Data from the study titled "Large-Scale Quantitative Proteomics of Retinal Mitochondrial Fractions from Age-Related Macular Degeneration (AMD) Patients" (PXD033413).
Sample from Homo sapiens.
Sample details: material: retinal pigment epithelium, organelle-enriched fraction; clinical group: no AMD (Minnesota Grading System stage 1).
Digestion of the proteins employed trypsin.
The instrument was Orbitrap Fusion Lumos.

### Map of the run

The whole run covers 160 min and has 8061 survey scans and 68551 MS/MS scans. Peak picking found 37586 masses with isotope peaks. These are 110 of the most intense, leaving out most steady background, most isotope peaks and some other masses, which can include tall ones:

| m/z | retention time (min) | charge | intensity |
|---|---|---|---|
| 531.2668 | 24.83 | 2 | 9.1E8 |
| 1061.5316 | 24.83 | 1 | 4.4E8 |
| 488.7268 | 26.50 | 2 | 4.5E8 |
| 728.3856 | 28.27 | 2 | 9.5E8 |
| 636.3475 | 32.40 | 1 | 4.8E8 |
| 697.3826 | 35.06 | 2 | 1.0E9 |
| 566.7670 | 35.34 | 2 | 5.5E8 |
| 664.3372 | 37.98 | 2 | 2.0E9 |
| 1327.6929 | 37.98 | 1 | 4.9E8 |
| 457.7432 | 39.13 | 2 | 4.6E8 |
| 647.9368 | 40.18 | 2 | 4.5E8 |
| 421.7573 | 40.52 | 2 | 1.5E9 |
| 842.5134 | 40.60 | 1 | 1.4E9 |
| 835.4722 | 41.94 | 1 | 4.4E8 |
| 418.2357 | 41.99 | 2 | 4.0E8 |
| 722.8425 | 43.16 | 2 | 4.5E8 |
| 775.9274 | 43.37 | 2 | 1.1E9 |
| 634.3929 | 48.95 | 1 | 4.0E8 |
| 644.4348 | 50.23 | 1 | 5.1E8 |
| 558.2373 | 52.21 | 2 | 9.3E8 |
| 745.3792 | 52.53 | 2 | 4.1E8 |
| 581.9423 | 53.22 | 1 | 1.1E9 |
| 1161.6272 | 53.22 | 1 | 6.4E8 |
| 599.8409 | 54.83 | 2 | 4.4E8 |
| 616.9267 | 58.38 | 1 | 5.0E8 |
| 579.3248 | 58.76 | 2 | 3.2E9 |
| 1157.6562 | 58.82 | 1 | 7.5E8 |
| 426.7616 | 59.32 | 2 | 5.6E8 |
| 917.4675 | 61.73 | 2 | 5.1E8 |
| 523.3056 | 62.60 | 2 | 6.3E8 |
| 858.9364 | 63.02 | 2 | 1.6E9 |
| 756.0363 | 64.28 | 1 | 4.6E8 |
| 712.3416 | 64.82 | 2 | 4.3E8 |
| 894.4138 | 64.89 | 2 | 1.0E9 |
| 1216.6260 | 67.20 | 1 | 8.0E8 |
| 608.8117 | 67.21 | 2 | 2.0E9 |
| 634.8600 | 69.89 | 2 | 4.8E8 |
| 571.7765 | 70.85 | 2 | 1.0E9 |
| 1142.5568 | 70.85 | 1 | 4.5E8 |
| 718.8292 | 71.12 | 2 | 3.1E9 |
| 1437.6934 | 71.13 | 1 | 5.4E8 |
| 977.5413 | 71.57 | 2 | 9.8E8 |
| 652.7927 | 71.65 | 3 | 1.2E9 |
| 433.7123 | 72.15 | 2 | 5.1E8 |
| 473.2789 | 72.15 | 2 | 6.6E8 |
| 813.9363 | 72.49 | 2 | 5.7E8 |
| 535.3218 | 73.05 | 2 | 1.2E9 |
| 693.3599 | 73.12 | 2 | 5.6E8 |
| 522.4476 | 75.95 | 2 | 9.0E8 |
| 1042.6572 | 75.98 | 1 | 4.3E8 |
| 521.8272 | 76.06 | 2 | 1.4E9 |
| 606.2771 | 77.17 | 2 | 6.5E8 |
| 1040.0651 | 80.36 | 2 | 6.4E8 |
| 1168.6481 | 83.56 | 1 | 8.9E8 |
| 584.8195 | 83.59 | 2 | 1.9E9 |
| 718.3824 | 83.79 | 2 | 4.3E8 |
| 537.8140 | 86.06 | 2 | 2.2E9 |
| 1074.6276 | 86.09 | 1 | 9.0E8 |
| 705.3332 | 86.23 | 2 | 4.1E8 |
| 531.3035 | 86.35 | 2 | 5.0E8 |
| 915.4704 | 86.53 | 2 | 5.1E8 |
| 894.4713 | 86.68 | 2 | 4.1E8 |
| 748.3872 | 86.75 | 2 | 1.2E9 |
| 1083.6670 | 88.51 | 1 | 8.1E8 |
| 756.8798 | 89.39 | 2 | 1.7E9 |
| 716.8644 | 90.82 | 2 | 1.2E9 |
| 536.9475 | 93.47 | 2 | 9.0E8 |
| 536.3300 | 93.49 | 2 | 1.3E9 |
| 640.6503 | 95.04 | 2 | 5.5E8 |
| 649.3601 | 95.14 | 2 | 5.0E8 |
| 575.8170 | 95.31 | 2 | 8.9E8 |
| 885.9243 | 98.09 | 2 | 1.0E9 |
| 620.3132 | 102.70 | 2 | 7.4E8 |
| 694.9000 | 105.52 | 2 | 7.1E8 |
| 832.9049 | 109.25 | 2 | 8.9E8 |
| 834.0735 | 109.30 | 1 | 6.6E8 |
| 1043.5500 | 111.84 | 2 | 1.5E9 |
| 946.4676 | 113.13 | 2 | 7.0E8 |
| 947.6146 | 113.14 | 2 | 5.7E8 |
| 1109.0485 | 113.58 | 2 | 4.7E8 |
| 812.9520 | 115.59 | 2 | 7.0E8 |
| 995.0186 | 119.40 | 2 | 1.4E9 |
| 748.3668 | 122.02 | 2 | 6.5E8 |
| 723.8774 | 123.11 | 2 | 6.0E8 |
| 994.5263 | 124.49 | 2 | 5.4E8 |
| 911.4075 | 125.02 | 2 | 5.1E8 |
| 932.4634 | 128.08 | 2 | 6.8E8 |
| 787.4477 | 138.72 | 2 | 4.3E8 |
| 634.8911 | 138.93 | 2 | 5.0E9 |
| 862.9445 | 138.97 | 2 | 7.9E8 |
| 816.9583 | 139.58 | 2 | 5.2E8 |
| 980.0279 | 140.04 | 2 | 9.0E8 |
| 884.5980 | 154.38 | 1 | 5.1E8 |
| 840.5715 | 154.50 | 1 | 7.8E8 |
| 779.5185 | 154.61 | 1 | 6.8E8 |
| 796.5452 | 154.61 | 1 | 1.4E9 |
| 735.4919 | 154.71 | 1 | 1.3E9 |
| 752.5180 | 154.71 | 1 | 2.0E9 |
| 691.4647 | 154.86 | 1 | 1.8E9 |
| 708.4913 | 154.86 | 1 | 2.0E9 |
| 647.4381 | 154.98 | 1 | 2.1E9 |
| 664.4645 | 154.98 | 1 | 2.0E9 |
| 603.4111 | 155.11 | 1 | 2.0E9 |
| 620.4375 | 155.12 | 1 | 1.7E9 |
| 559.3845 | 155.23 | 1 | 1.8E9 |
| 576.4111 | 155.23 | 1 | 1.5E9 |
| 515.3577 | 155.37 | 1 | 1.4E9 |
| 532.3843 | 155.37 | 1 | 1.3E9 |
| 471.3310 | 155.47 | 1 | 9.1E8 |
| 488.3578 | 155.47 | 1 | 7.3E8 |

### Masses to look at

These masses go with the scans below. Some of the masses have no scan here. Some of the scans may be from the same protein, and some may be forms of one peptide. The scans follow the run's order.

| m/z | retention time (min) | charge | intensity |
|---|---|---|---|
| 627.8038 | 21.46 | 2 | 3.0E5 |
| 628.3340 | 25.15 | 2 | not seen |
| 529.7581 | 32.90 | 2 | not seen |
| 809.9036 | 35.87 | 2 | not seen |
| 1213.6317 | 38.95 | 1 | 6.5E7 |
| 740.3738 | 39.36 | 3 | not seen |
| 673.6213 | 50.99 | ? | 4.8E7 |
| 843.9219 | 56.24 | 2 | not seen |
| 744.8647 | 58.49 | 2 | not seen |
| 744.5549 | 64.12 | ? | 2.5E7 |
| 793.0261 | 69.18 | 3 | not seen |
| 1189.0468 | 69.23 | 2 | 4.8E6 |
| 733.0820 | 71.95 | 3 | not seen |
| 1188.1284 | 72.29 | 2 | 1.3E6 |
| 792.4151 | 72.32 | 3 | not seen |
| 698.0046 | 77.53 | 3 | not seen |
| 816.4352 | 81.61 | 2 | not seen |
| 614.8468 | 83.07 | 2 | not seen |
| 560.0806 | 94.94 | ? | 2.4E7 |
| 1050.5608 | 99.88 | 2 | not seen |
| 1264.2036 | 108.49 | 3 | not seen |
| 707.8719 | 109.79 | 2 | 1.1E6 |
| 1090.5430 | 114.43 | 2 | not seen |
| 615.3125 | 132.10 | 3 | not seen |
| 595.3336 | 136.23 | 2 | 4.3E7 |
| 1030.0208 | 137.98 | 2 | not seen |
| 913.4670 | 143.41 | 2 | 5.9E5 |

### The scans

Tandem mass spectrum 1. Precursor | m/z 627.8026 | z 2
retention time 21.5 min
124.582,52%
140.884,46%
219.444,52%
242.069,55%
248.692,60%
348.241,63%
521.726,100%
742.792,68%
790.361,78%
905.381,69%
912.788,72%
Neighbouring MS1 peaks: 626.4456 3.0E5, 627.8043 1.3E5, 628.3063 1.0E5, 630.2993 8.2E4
Top hit: VLHDAQQQC(cam)R
Probability correct: 0.90
Fragment assignments:
* 790.361 = y6
* 905.381 = y7
* 521.726 = y8 2+

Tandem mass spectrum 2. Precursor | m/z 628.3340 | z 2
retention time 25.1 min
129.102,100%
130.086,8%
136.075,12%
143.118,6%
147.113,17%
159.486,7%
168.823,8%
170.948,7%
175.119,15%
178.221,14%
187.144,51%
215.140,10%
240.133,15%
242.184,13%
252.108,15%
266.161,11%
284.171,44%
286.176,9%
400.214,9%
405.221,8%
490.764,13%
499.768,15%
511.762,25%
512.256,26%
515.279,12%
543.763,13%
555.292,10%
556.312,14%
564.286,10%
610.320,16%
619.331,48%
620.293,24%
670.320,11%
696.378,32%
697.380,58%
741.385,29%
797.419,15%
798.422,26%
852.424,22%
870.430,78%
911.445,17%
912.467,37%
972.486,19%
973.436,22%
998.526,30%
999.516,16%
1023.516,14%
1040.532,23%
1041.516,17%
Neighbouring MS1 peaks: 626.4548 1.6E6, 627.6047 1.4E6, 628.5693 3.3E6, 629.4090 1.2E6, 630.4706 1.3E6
Top hit: GSLKEDLTQHK
Probability correct: 0.99
Fragment assignments:
* 147.113 = y1
* 284.171 = y2
* 741.385 = y6
* 870.430 = y7
* 998.526 = y8
* 499.768 = y8 2+
* 556.312 = y9 2+
* 515.279 = b5
* 972.486 = b9
* 555.292 = b10 2+
* 129.102 = y1-H2O
* 130.086 = y1-NH3
* 266.161 = y2-H2O
* 852.424 = y7-H2O
* 490.764 = y8-H2O 2+
* 240.133 = b3-H2O
* 619.331 = precursor-H2O 2+

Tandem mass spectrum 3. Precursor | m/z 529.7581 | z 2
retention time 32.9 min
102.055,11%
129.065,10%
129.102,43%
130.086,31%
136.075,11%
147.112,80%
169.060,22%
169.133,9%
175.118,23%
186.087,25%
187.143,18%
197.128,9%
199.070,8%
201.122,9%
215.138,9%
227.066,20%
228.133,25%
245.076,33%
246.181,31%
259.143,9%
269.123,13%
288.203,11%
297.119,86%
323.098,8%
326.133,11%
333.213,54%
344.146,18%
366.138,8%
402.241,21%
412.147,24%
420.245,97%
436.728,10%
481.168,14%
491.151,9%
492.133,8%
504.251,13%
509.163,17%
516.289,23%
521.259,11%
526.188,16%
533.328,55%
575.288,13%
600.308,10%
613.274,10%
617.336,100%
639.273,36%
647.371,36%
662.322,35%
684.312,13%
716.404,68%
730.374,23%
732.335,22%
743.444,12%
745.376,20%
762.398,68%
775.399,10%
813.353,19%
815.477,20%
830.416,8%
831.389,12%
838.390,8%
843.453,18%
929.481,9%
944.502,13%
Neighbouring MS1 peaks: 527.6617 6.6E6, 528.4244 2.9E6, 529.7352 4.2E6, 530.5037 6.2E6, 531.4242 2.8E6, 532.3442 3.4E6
Top hit: (pyro)-QGQDNLSSVK
Probability correct: 0.99
Fragment assignments:
* 147.112 = y1
* 246.181 = y2
* 333.213 = y3
* 420.245 = y4
* 533.328 = y5
* 647.371 = y6
* 762.398 = y7
* 169.060 = b2
* 297.119 = b3
* 412.147 = b4
* 526.188 = b5
* 639.273 = b6
* 129.102 = y1-H2O
* 130.086 = y1-NH3
* 745.376 = y7-NH3
* 436.728 = y8-H2O 2+
* 509.163 = b5-NH3
* 269.123 = a3
* 186.087 = int GQ
* 201.122 = int LS
* 228.133 = int NL

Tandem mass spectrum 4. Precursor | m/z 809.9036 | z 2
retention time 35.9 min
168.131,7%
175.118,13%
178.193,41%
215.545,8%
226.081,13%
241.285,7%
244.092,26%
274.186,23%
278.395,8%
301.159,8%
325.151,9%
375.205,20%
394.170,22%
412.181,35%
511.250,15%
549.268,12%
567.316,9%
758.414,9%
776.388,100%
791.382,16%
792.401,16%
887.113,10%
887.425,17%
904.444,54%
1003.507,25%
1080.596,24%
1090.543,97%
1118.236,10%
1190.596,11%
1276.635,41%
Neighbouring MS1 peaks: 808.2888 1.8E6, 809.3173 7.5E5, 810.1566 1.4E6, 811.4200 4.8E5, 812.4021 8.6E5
Top hit: ENVSVSVQPGSSSVSR
Probability correct: 0.90
Fragment assignments:
* 175.118 = y1
* 776.388 = y8
* 904.444 = y9
* 1003.507 = y10
* 1090.543 = y11
* 1276.635 = y13
* 244.092 = b2
* 887.425 = y9-NH3
* 226.081 = b2-H2O
* 325.151 = b3-H2O
* 412.181 = b4-H2O
* 511.250 = b5-H2O

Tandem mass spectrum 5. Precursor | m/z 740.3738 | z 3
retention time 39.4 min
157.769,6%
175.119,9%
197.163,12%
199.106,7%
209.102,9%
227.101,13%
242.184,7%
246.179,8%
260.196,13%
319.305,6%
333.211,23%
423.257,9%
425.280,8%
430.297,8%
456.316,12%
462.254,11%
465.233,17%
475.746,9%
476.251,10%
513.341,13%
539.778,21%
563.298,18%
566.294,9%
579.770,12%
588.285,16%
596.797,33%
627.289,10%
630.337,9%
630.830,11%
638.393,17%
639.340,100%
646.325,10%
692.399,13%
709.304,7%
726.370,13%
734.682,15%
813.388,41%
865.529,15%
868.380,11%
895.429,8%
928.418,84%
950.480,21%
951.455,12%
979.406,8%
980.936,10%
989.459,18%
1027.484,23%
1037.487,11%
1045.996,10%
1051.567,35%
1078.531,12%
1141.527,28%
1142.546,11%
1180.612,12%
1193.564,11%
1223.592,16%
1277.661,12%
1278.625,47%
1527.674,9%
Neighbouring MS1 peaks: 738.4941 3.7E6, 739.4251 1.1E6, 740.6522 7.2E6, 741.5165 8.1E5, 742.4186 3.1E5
Top hit: unidentified

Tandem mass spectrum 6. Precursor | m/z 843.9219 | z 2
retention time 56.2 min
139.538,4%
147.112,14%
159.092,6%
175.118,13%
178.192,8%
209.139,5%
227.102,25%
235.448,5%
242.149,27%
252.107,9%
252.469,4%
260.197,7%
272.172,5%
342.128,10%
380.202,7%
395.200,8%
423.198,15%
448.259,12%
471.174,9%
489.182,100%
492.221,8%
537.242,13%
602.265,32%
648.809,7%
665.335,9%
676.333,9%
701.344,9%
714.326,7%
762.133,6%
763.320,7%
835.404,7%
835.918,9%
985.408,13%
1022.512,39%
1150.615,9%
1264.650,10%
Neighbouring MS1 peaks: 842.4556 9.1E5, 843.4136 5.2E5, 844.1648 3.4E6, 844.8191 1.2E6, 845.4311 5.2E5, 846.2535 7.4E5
Top hit: GEVHNKPSGFWGMIK
Probability correct: 0.99
Fragment assignments:
* 147.112 = y1
* 260.197 = y2
* 448.259 = y4
* 1022.512 = y9
* 1150.615 = y10
* 1264.650 = y11
* 423.198 = b4
* 537.242 = b5
* 665.335 = b6
* 648.809 = b12 2+
* 714.326 = b13 2+
* 395.200 = a4
* 835.404 = precursor-NH3 2+
* 380.202 = int HNK
* 159.092 = imm. W

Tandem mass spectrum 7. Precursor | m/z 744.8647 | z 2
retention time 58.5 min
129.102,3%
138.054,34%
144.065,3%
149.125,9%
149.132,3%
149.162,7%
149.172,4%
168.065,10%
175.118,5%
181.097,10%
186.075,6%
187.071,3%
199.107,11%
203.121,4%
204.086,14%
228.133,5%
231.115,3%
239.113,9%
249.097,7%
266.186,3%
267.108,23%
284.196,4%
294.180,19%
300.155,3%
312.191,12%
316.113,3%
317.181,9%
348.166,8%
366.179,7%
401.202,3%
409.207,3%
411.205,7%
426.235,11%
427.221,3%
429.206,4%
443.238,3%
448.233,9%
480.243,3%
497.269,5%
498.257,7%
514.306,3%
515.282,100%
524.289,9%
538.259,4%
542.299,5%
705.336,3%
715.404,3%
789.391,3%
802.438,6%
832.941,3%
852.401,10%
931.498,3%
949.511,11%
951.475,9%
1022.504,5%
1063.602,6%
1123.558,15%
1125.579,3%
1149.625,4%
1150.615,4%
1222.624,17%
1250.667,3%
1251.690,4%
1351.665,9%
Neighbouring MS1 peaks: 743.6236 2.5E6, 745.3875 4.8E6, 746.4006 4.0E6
Top hit: HEVTAVFAADAMAR
Probability correct: 0.99
Fragment assignments:
* 175.118 = y1
* 448.233 = y4
* 705.336 = y7
* 852.401 = y8
* 951.475 = y9
* 1022.504 = y10
* 1123.558 = y11
* 1222.624 = y12
* 1351.665 = y13
* 267.108 = b2
* 366.179 = b3
* 538.259 = b5
* 249.097 = b2-H2O
* 348.166 = b3-H2O
* 239.113 = a2
* 401.202 = int EVTA

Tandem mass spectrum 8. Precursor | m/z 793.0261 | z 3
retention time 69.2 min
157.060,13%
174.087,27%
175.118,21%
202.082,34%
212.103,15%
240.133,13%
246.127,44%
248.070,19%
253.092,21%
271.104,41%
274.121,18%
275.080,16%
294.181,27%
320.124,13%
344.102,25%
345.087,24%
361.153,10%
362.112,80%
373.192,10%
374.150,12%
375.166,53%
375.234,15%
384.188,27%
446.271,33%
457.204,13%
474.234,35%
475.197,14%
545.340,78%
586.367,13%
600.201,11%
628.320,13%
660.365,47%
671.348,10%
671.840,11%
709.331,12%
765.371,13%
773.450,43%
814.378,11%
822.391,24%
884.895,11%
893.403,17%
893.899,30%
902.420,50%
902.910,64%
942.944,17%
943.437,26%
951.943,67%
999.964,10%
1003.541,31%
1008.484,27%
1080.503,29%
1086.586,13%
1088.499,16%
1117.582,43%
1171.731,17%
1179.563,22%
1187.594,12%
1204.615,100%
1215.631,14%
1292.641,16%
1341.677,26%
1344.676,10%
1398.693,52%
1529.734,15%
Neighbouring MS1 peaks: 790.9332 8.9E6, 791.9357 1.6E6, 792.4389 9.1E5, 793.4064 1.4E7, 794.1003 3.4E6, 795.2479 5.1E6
Top hit: NSC(cam)IVC(cam)NMGHSNTEIDVASLR
Probability correct: 0.99
Fragment assignments:
* 175.118 = y1
* 375.234 = y3
* 446.271 = y4
* 545.340 = y5
* 660.365 = y6
* 773.450 = y7
* 1003.541 = y9
* 1117.582 = y10
* 1204.615 = y11
* 1341.677 = y12
* 1398.693 = y13
* 1529.734 = y14
* 765.371 = y14 2+
* 822.391 = y15 2+
* 951.943 = y17 2+
* 1008.484 = y18 2+
* 1088.499 = y19 2+
* 202.082 = b2
* 362.112 = b3
* 475.197 = b4
* 1187.594 = y11-NH3
* 893.403 = y16-H2O 2+
* 893.899 = y16-NH3 2+
* 942.944 = y17-H2O 2+
* 943.437 = y17-NH3 2+
* 999.964 = y18-NH3 2+
* 344.102 = b3-H2O
* 345.087 = b3-NH3
* 174.087 = a2
* 246.127 = int C(cam)I-CO
* 248.070 = int SC(cam)
* 274.121 = int C(cam)I
* 275.080 = int C(cam)N
* 361.153 = int SC(cam)I
* 373.192 = int C(cam)IV
* 374.150 = int VC(cam)N

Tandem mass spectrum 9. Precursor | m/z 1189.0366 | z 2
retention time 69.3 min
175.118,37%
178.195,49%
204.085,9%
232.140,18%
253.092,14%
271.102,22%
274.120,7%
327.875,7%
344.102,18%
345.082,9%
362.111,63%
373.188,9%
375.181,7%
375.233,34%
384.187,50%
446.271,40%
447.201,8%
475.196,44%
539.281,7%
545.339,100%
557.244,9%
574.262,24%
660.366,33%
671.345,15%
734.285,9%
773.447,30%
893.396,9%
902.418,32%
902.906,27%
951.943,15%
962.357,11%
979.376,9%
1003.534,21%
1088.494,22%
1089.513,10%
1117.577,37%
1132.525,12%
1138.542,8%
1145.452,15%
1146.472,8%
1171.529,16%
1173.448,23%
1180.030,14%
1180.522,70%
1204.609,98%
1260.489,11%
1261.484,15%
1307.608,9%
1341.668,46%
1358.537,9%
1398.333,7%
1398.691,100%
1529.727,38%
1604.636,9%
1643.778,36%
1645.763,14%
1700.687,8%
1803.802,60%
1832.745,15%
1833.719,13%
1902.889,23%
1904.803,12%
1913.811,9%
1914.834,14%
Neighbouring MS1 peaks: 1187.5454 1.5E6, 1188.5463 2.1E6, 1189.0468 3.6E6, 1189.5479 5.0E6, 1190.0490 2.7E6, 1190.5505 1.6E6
Same neutral mass as scan 8, in a different charge state and at about the same time. Shared peaks include scan 8's y9, y10, y11, y12, y13, y14, y17 2+ and y19 2+.
Top hit: NSC(cam)IVC(cam)NMGHSNTEIDVASLR
Probability correct: 0.99
Fragment assignments:
* 175.118 = y1
* 375.233 = y3
* 446.271 = y4
* 545.339 = y5
* 660.366 = y6
* 773.447 = y7
* 1003.534 = y9
* 1117.577 = y10
* 1204.609 = y11
* 1341.668 = y12
* 671.345 = y12 2+
* 1398.691 = y13
* 1529.727 = y14
* 1643.778 = y15
* 1803.802 = y16
* 902.418 = y16 2+
* 1902.889 = y17
* 951.943 = y17 2+
* 1088.494 = y19 2+
* 362.111 = b3
* 475.196 = b4
* 574.262 = b5
* 734.285 = b6
* 979.376 = b8
* 1173.448 = b10
* 1260.489 = b11
* 1604.636 = b14
* 1832.745 = b16
* 893.396 = y16-H2O 2+
* 344.102 = b3-H2O
* 345.082 = b3-NH3
* 557.244 = b5-NH3
* 962.357 = b8-NH3
* 1700.687 = b15-NH3
* 1913.811 = b17-H2O
* 447.201 = a4
* 1180.030 = precursor-H2O 2+
* 1180.522 = precursor-NH3 2+
* 274.120 = int C(cam)I
* 373.188 = int C(cam)IV
* 1261.484 = b11 13C

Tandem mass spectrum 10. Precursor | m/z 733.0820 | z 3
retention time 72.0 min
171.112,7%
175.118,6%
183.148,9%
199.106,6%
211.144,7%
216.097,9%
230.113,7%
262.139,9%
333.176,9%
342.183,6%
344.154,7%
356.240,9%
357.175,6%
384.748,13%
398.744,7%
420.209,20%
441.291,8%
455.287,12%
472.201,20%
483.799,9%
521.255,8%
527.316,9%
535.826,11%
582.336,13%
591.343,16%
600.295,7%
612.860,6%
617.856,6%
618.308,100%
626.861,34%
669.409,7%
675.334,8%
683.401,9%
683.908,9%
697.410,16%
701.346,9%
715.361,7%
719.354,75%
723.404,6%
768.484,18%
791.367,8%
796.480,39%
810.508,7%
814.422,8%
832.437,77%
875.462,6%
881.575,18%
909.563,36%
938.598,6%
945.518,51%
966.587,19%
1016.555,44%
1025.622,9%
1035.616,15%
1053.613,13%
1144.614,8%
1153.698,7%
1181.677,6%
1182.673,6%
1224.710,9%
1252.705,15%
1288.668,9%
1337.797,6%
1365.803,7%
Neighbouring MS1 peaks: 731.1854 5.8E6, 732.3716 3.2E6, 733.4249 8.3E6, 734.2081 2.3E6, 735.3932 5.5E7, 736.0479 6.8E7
Top hit: AKRPLMVLGSQALLTPTSADK
Probability correct: 0.99
Fragment assignments:
* 262.139 = y2
* 333.176 = y3
* 420.209 = y4
* 521.255 = y5
* 618.308 = y6
* 719.354 = y7
* 832.437 = y8
* 945.518 = y9
* 1016.555 = y10
* 1144.614 = y11
* 1288.668 = y13
* 356.240 = b3
* 697.410 = b6
* 796.480 = b7
* 398.744 = b7 2+
* 909.563 = b8
* 455.287 = b8 2+
* 966.587 = b9
* 483.799 = b9 2+
* 1053.613 = b10
* 527.316 = b10 2+
* 1181.677 = b11
* 591.343 = b11 2+
* 1252.705 = b12
* 626.861 = b12 2+
* 1365.803 = b13
* 683.401 = b13 2+
* 600.295 = y6-H2O
* 701.346 = y7-H2O
* 814.422 = y8-H2O
* 1035.616 = b10-H2O
* 582.336 = b11-H2O 2+
* 617.856 = b12-H2O 2+
* 768.484 = a7
* 881.575 = a8
* 938.598 = a9
* 1025.622 = a10
* 1337.797 = a13
* 171.112 = int LG
* 183.148 = int PL-CO
* 199.106 = int TP
* 211.144 = int PL
* 216.097 = int SQ
* 342.183 = int PLM
* 344.154 = int GSQA
* 357.175 = int PTSA
* 472.201 = int PTSAD
* 683.908 = b13 2+ 13C
* 1182.673 = b11 13C

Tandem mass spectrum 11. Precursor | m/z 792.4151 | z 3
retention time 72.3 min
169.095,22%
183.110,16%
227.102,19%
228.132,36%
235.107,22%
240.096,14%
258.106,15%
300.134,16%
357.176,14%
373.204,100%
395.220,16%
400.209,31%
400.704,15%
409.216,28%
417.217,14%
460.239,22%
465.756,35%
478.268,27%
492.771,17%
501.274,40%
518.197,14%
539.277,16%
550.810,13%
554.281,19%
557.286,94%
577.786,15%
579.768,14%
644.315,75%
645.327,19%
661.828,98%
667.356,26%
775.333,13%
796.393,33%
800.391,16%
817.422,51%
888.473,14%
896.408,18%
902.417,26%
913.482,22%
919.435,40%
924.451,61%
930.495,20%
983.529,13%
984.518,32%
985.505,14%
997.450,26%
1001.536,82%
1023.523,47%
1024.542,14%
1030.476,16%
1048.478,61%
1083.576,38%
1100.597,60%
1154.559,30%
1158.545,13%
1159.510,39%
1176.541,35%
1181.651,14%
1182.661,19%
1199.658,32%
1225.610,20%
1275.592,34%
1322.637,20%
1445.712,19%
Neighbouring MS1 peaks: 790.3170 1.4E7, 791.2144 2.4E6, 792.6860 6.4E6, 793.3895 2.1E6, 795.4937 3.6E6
Top hit: QVIHPNQIAVVQEQFSPSPEK
Probability correct: 0.99
Fragment assignments:
* 373.204 = y3
* 460.239 = y4
* 557.286 = y5
* 644.315 = y6
* 919.435 = y8
* 1048.478 = y9
* 1176.541 = y10
* 1275.592 = y11
* 1445.712 = y13
* 228.132 = b2
* 478.268 = b4
* 817.422 = b7
* 409.216 = b7 2+
* 930.495 = b8
* 465.756 = b8 2+
* 1001.536 = b9
* 501.274 = b9 2+
* 1100.597 = b10
* 550.810 = b10 2+
* 539.277 = y5-H2O
* 902.417 = y8-NH3
* 1030.476 = y9-H2O
* 1159.510 = y10-NH3
* 579.768 = y10-H2O 2+
* 800.391 = b7-NH3
* 400.209 = b7-H2O 2+
* 400.704 = b7-NH3 2+
* 913.482 = b8-NH3
* 983.529 = b9-H2O
* 984.518 = b9-NH3
* 1083.576 = b10-NH3
* 1181.651 = b11-H2O
* 1182.661 = b11-NH3
* 227.102 = int PE
* 235.107 = int FS
* 240.096 = int QE-H2O
* 258.106 = int QE
* 357.176 = int VQE

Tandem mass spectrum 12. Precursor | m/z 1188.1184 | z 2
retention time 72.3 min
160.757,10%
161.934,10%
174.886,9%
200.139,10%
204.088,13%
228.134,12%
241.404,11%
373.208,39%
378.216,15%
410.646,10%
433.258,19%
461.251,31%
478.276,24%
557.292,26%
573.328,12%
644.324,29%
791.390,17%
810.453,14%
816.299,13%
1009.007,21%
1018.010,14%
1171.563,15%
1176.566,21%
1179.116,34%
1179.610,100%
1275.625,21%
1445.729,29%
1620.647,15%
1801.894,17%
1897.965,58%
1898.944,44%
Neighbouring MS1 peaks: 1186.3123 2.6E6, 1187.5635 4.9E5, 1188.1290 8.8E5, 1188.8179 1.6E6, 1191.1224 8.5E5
Same neutral mass as scan 11, in a different charge state and at about the same time. Recurring here: scan 11's b2, b4, y3, y5, y6 and y13.
Top hit: QVIHPNQIAVVQEQFSPSPEK
Probability correct: 0.99
Fragment assignments:
* 373.208 = y3
* 557.292 = y5
* 644.324 = y6
* 791.390 = y7
* 1275.625 = y11
* 1445.729 = y13
* 1897.965 = y17
* 1018.010 = y18 2+
* 228.134 = b2
* 478.276 = b4
* 1009.007 = y18-H2O 2+
* 461.251 = b4-NH3
* 200.139 = a2
* 1179.116 = precursor-H2O 2+
* 1179.610 = precursor-NH3 2+

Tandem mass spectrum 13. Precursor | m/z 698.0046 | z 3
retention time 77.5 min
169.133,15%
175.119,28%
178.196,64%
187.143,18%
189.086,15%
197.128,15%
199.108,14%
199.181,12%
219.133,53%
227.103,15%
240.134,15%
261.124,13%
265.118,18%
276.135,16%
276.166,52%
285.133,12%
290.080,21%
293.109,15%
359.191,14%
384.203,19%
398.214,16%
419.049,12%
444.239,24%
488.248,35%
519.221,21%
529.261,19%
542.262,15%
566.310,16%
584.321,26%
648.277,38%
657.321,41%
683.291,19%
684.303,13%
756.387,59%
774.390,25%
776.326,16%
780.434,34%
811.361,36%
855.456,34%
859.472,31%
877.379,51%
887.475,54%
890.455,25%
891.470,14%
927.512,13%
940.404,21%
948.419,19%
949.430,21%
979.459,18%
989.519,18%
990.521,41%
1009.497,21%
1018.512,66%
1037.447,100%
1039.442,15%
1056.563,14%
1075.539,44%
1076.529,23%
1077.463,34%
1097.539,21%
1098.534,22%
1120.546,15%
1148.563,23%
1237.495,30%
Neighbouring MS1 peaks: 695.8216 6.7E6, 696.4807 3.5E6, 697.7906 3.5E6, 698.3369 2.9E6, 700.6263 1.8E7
Top hit: VHFVTPVFQPEGAGAC(cam)YGR
Probability correct: 0.99
Fragment assignments:
* 175.119 = y1
* 683.291 = y6
* 811.361 = y8
* 940.404 = y9
* 1037.447 = y10
* 519.221 = y10 2+
* 384.203 = b3
* 584.321 = b5
* 780.434 = b7
* 927.512 = b8
* 648.277 = y12-NH3 2+
* 566.310 = b5-H2O
Probable second peptide in the scan: HFIMQVVC(cam)EATQC(cam)PDTR [z=3] - y2 276.166, b2 285.133, y4 488.248, b4 529.261, b5 657.321, b6 756.387, b7 855.456, y7 877.379, y8 948.419, y9 1077.463, y10 1237.495

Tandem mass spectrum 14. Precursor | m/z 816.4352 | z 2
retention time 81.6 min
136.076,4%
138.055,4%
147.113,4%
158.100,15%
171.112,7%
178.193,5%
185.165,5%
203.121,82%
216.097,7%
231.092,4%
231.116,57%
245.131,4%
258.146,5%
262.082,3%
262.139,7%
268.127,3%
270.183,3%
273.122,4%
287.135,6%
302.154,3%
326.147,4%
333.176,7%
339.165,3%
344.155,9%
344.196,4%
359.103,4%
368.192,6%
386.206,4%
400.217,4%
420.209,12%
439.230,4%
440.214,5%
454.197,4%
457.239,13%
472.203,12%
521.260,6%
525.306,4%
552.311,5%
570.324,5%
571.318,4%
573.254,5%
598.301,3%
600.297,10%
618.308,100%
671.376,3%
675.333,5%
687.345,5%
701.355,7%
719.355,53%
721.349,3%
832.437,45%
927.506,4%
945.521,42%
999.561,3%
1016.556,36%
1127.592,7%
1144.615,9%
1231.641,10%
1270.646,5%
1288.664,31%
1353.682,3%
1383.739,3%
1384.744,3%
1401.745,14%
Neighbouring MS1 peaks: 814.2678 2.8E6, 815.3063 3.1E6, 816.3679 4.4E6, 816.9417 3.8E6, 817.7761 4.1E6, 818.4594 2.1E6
Against scan 10, the neutral mass is about 565.37 Da lighter. The peaks in common include that scan's y5, y6, y7, y8, y9, y10, y11 and y13. Moved by the same mass: scan 10's b7 to 231.116 (b2 here), b8 to 344.196 (b3 here), b12 to 687.345 (b7 here).
Top hit: MVLGSQALLTPTSADK
Probability correct: 0.99
Fragment assignments:
* 147.113 = y1
* 262.139 = y2
* 333.176 = y3
* 420.209 = y4
* 521.260 = y5
* 618.308 = y6
* 719.355 = y7
* 832.437 = y8
* 945.521 = y9
* 1016.556 = y10
* 1144.615 = y11
* 1231.641 = y12
* 1288.664 = y13
* 1401.745 = y14
* 231.116 = b2
* 344.196 = b3
* 687.345 = b7
* 600.297 = y6-H2O
* 701.355 = y7-H2O
* 927.506 = y9-H2O
* 1127.592 = y11-NH3
* 1270.646 = y13-H2O
* 1383.739 = y14-H2O
* 1384.744 = y14-NH3
* 598.301 = b6-H2O
* 1353.682 = b14-NH3
* 203.121 = a2
* 171.112 = int LG
* 216.097 = int SQ
* 258.146 = int LGS
* 287.135 = int SQA
* 344.155 = int GSQA
* 400.217 = int SQAL
* 472.203 = int PTSAD

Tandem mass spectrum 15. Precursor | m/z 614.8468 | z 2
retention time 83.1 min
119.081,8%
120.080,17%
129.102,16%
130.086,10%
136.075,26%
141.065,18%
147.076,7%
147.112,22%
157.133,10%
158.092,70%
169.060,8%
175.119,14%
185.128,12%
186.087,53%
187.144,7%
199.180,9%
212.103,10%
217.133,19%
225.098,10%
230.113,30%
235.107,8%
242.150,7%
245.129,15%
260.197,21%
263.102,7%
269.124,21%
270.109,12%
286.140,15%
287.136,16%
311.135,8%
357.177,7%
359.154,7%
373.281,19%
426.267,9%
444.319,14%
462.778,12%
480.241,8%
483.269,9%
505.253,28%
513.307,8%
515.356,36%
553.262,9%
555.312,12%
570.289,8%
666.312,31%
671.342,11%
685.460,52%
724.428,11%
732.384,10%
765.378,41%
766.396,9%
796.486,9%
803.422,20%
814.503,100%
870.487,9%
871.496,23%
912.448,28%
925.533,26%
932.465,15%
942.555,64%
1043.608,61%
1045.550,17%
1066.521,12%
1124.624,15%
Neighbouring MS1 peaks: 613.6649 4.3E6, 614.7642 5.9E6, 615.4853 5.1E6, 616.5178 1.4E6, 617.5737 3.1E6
Top hit: NATQEAVAALLK
Probability correct: 0.99
Fragment assignments:
* 147.112 = y1
* 260.197 = y2
* 373.281 = y3
* 444.319 = y4
* 515.356 = y5
* 685.460 = y7
* 814.503 = y8
* 942.555 = y9
* 1043.608 = y10
* 186.087 = b2
* 287.136 = b3
* 129.102 = y1-H2O
* 130.086 = y1-NH3
* 796.486 = y8-H2O
* 925.533 = y9-NH3
* 462.778 = y9-H2O 2+
* 513.307 = y10-H2O 2+
* 169.060 = b2-NH3
* 269.124 = b3-H2O
* 270.109 = b3-NH3
* 158.092 = a2
* 157.133 = int AL-CO
* 185.128 = int AL
* 212.103 = int TQ-H2O
* 230.113 = int TQ
* 242.150 = int AVA
* 359.154 = int TQE
Probable second peptide in the scan: YGPFVADFADK [z=2] - y6 666.312, y7 765.378, y8 912.448, y10 1066.521

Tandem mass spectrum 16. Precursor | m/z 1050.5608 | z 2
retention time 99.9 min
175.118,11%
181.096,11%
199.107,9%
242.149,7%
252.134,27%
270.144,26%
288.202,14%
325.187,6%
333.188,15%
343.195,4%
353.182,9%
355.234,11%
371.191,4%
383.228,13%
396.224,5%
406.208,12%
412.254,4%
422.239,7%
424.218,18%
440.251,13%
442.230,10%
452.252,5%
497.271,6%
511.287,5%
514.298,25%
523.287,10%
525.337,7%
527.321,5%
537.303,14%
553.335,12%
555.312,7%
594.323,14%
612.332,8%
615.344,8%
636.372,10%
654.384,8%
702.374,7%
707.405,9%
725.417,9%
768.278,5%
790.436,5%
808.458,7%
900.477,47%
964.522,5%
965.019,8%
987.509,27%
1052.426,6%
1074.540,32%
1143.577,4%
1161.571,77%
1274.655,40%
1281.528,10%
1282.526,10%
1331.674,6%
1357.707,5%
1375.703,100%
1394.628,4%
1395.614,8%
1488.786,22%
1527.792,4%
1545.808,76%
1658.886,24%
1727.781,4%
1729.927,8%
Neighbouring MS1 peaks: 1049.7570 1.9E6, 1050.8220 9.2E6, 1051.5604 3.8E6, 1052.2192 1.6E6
Top hit: TAPTALGITLSSSPTSTPELR
Probability correct: 0.99
Fragment assignments:
* 175.118 = y1
* 288.202 = y2
* 514.298 = y4
* 615.344 = y5
* 702.374 = y6
* 900.477 = y8
* 987.509 = y9
* 1074.540 = y10
* 1161.571 = y11
* 1274.655 = y12
* 1375.703 = y13
* 1488.786 = y14
* 1545.808 = y15
* 1658.886 = y16
* 1729.927 = y17
* 964.522 = y19 2+
* 270.144 = b3
* 371.191 = b4
* 442.230 = b5
* 555.312 = b6
* 612.332 = b7
* 725.417 = b8
* 497.271 = y4-NH3
* 1527.792 = y15-H2O
* 252.134 = b3-H2O
* 353.182 = b4-H2O
* 424.218 = b5-H2O
* 537.303 = b6-H2O
* 594.323 = b7-H2O
* 707.405 = b8-H2O
* 808.458 = b9-H2O
* 242.149 = a3
* 343.195 = a4
* 527.321 = a6
* 181.096 = int PT-H2O
* 199.107 = int PT
* 355.234 = int ALGI
* 383.228 = int PTAL
* 440.251 = int PTALG
* 553.335 = int PTALGI
* 965.019 = y19 2+ 13C

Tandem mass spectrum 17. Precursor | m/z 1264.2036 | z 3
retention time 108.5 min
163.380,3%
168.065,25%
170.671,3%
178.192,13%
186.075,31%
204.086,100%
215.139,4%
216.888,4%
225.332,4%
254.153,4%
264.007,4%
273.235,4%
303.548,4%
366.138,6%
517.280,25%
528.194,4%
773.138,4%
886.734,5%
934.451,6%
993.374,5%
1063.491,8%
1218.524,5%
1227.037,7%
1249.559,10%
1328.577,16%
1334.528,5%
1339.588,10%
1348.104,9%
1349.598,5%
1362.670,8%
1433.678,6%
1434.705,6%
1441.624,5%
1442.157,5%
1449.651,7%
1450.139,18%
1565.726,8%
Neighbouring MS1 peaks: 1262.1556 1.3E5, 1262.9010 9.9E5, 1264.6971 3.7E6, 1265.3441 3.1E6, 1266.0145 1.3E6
Top hit: ELPGVC(cam)N(HexNAc3Hex3)ETMMALWEEC(cam)KPC(cam)LK
Probability correct: 0.90
Fragment assignments:
* 517.280 = y4
* 934.451 = y7
* 1063.491 = y8
* 1249.559 = y9
* 1362.670 = y10
* 1433.678 = y11
* 1227.037 = y20 2+
* 1218.524 = b20 2+
* 215.139 = a2
* 168.065 = ox HexNAc-2H2O
* 186.075 = ox HexNAc-H2O
* 204.086 = ox HexNAc
* 366.138 = ox HexHexNAc
* 528.194 = ox Hex2HexNAc
* 1348.104 = Y0 2+
* 1449.651 = Y1 2+

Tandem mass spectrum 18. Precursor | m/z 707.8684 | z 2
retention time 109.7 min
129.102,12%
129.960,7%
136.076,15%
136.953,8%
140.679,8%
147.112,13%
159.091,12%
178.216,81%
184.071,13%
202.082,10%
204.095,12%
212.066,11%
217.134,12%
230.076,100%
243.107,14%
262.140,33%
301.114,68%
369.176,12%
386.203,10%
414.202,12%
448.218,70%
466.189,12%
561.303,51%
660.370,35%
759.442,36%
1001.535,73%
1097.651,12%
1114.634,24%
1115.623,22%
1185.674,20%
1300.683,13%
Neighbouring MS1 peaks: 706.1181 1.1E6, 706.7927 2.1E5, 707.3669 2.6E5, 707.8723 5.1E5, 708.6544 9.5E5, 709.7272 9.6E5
Top hit: NN(deam)ALNQVVLWDK
Probability correct: 0.60
Alternatives: N(deam)NALNQVVLWDK [0.40]
These differ only in where the modification sits.
Fragment assignments for the first candidate:
* 147.112 = y1
* 262.140 = y2
* 448.218 = y3
* 561.303 = y4
* 660.370 = y5
* 759.442 = y6
* 1001.535 = y8
* 1114.634 = y9
* 1185.674 = y10
* 1300.683 = y11
* 230.076 = b2
* 301.114 = b3
* 414.202 = b4
* 129.102 = y1-H2O
* 212.066 = b2-H2O
* 202.082 = a2
* 386.203 = a4
* 243.107 = int NQ
* 159.091 = imm. W

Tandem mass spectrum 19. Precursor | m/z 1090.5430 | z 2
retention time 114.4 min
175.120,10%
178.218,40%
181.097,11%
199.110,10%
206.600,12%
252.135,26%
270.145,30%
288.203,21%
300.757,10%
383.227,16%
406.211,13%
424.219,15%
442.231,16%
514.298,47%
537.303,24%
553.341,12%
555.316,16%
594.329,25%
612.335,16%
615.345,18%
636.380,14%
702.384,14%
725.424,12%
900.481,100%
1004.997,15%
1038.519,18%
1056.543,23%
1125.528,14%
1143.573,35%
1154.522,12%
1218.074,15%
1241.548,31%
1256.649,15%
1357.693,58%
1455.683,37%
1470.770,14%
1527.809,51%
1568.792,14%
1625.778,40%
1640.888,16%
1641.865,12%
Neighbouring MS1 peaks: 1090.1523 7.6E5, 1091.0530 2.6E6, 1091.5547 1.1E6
Compared with scan 16, the neutral mass is about 79.96 Da heavier. Shared peaks include scan 16's b7, b8, y1, y2, y4, y5, y6 and y8. Shifted by that mass: scan 16's y10 to 1154.522, y11 to 1241.548, y13 to 1455.683, y15 to 1625.778.
Top hit: TAPTALGITLSSS(ph)PTSTPELR
Probability correct: 0.85
Alternatives: TAPTALGITLSS(ph)SPTSTPELR [0.10]
These differ only in where the modification sits.
Fragment assignments for the first candidate:
* 175.120 = y1
* 288.203 = y2
* 514.298 = y4
* 615.345 = y5
* 702.384 = y6
* 900.481 = y8
* 1154.522 = y10
* 1241.548 = y11
* 1455.683 = y13
* 1625.778 = y15
* 270.145 = b3
* 442.231 = b5
* 555.316 = b6
* 612.335 = b7
* 725.424 = b8
* 1056.543 = y10-H3PO4
* 1143.573 = y11-H3PO4
* 1256.649 = y12-H3PO4
* 1357.693 = y13-H3PO4
* 1470.770 = y14-H3PO4
* 1527.809 = y15-H3PO4
* 1640.888 = y16-H3PO4
* 252.135 = b3-H2O
* 424.219 = b5-H2O
* 537.303 = b6-H2O
* 594.329 = b7-H2O
* 1568.792 = b17-H3PO4
* 181.097 = int PT-H2O
* 199.110 = int PT

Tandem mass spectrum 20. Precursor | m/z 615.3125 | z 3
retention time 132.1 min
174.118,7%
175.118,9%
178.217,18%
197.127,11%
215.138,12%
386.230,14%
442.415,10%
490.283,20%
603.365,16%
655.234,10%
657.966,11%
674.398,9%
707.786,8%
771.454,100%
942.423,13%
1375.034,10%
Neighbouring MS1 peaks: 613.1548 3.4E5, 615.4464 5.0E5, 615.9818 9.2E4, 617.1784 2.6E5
Top hit: EIEIAEQEMPALMALR
Probability correct: 0.90
Fragment assignments:
* 175.118 = y1
* 490.283 = y4
* 603.365 = y5
* 674.398 = y6
* 771.454 = y7
* 386.230 = y7 2+
* 942.423 = b8
* 215.138 = a2

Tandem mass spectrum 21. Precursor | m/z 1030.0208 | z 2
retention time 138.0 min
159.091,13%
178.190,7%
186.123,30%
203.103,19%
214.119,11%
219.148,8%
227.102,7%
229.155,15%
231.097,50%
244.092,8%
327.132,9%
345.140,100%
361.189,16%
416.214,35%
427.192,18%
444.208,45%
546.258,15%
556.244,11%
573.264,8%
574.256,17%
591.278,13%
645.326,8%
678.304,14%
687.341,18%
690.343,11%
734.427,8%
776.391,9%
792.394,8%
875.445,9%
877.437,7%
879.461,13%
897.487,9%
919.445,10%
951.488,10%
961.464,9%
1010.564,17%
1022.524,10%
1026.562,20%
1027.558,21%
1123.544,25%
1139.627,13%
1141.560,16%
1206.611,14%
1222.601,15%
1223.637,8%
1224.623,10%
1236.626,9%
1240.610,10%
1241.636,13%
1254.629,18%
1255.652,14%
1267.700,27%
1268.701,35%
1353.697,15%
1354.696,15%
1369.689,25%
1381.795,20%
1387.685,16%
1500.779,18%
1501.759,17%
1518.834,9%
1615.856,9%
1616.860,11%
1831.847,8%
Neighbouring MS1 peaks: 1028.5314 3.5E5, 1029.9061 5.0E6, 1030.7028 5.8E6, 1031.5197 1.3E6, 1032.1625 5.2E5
Compared with scan 7, this peptide measures about 570.31 Da heavier. Shared peaks include scan 7's y9, y10, y11 and y12.
Top hit: VVDTRHEVTAVFAADAMAR
Probability correct: 0.90
Fragment assignments:
* 951.488 = y9
* 1022.524 = y10
* 1123.544 = y11
* 1222.601 = y12
* 1354.696 = b12
* 919.445 = b8-NH3

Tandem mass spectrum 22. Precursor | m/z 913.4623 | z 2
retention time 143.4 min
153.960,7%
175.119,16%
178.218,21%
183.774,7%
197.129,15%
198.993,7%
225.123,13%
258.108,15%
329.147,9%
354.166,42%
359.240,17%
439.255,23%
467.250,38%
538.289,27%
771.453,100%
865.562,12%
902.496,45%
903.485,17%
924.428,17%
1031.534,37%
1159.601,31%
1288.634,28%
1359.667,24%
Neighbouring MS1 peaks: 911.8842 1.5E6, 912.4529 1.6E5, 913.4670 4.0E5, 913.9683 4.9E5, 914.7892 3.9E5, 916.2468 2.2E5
Compared with scan 20, this peptide measures about 18.01 Da lighter. Recurring here: scan 20's y1 and y7. Shifted by that mass: scan 20's b8 to 924.428.
Top hit: (pyro)-EIEIAEQEMPALMALR
Probability correct: 0.75
Fragment assignments:
* 175.119 = y1
* 359.240 = y3
* 771.453 = y7
* 902.496 = y8
* 1031.534 = y9
* 1159.601 = y10
* 1288.634 = y11
* 1359.667 = y12
* 225.123 = b2
* 354.166 = b3
* 467.250 = b4
* 538.289 = b5
* 924.428 = b8
* 197.129 = a2
* 439.255 = a4
* 258.108 = int EQ
* 329.147 = int AEQ

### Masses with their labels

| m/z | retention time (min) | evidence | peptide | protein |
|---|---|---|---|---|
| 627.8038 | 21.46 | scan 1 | VLHDAQQQC(cam)R | ILVBL |
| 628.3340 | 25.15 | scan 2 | GSLKEDLTQHK | SPRY1 |
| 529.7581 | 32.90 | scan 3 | (pyro)-QGQDNLSSVK | ERP29 |
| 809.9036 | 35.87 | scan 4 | ENVSVSVQPGSSSVSR | CRACD |
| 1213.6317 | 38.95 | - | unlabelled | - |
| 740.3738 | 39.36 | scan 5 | unlabelled | - |
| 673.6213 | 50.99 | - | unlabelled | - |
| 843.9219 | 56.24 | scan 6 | GEVHNKPSGFWGMIK | GPR89A |
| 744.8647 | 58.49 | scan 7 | HEVTAVFAADAMAR | ILVBL |
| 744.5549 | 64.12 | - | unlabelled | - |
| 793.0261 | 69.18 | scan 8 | NSC(cam)IVC(cam)NMGHSNTEIDVASLR | AHCYL2 |
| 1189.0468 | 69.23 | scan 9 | NSC(cam)IVC(cam)NMGHSNTEIDVASLR | AHCYL2 |
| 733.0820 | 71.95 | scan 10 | AKRPLMVLGSQALLTPTSADK | ILVBL |
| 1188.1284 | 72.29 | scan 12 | QVIHPNQIAVVQEQFSPSPEK | CLYBL |
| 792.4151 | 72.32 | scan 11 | QVIHPNQIAVVQEQFSPSPEK | CLYBL |
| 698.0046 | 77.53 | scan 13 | VHFVTPVFQPEGAGAC(cam)YGR | ARSL |
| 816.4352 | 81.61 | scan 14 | MVLGSQALLTPTSADK | ILVBL |
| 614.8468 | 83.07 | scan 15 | NATQEAVAALLK | MPDZ |
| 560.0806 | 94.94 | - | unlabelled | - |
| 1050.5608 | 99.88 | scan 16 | TAPTALGITLSSSPTSTPELR | MPDZ |
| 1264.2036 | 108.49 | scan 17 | ELPGVC(cam)N(HexNAc3Hex3)ETMMALWEEC(cam)KPC(cam)LK | CLU |
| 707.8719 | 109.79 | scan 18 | NN(deam)ALNQVVLWDK (site uncertain) | SPCS3 |
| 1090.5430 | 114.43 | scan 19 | TAPTALGITLSSS(ph)PTSTPELR (site uncertain) | MPDZ |
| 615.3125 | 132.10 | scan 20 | EIEIAEQEMPALMALR | AHCYL2 |
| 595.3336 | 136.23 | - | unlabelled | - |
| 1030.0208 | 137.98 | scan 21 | VVDTRHEVTAVFAADAMAR | ILVBL |
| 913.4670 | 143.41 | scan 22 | (pyro)-EIEIAEQEMPALMALR (uncertain) | AHCYL2, if the peptide is right |

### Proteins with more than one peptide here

- Scans 1, 7, 10, 14 and 21: 5 peptides of 2-hydroxyacyl-CoA lyase 2 (ILVBL, A1L0T0). These scans cover residues 92-110, 283-303 and 600-609 of its 632 residues.
- Scans 8, 9 and 20: 2 peptides of Adenosylhomocysteinase 3 (AHCYL2, Q96HN2). These scans cover residues 200-215 and 471-491 of its 611 residues. Scan 22 may belong here too.
- Scans 15, 16 and 19: 2 peptides of Multiple PDZ domain protein (MPDZ, O75970). These scans cover residues 342-362 and 1782-1793 of its 2070 residues.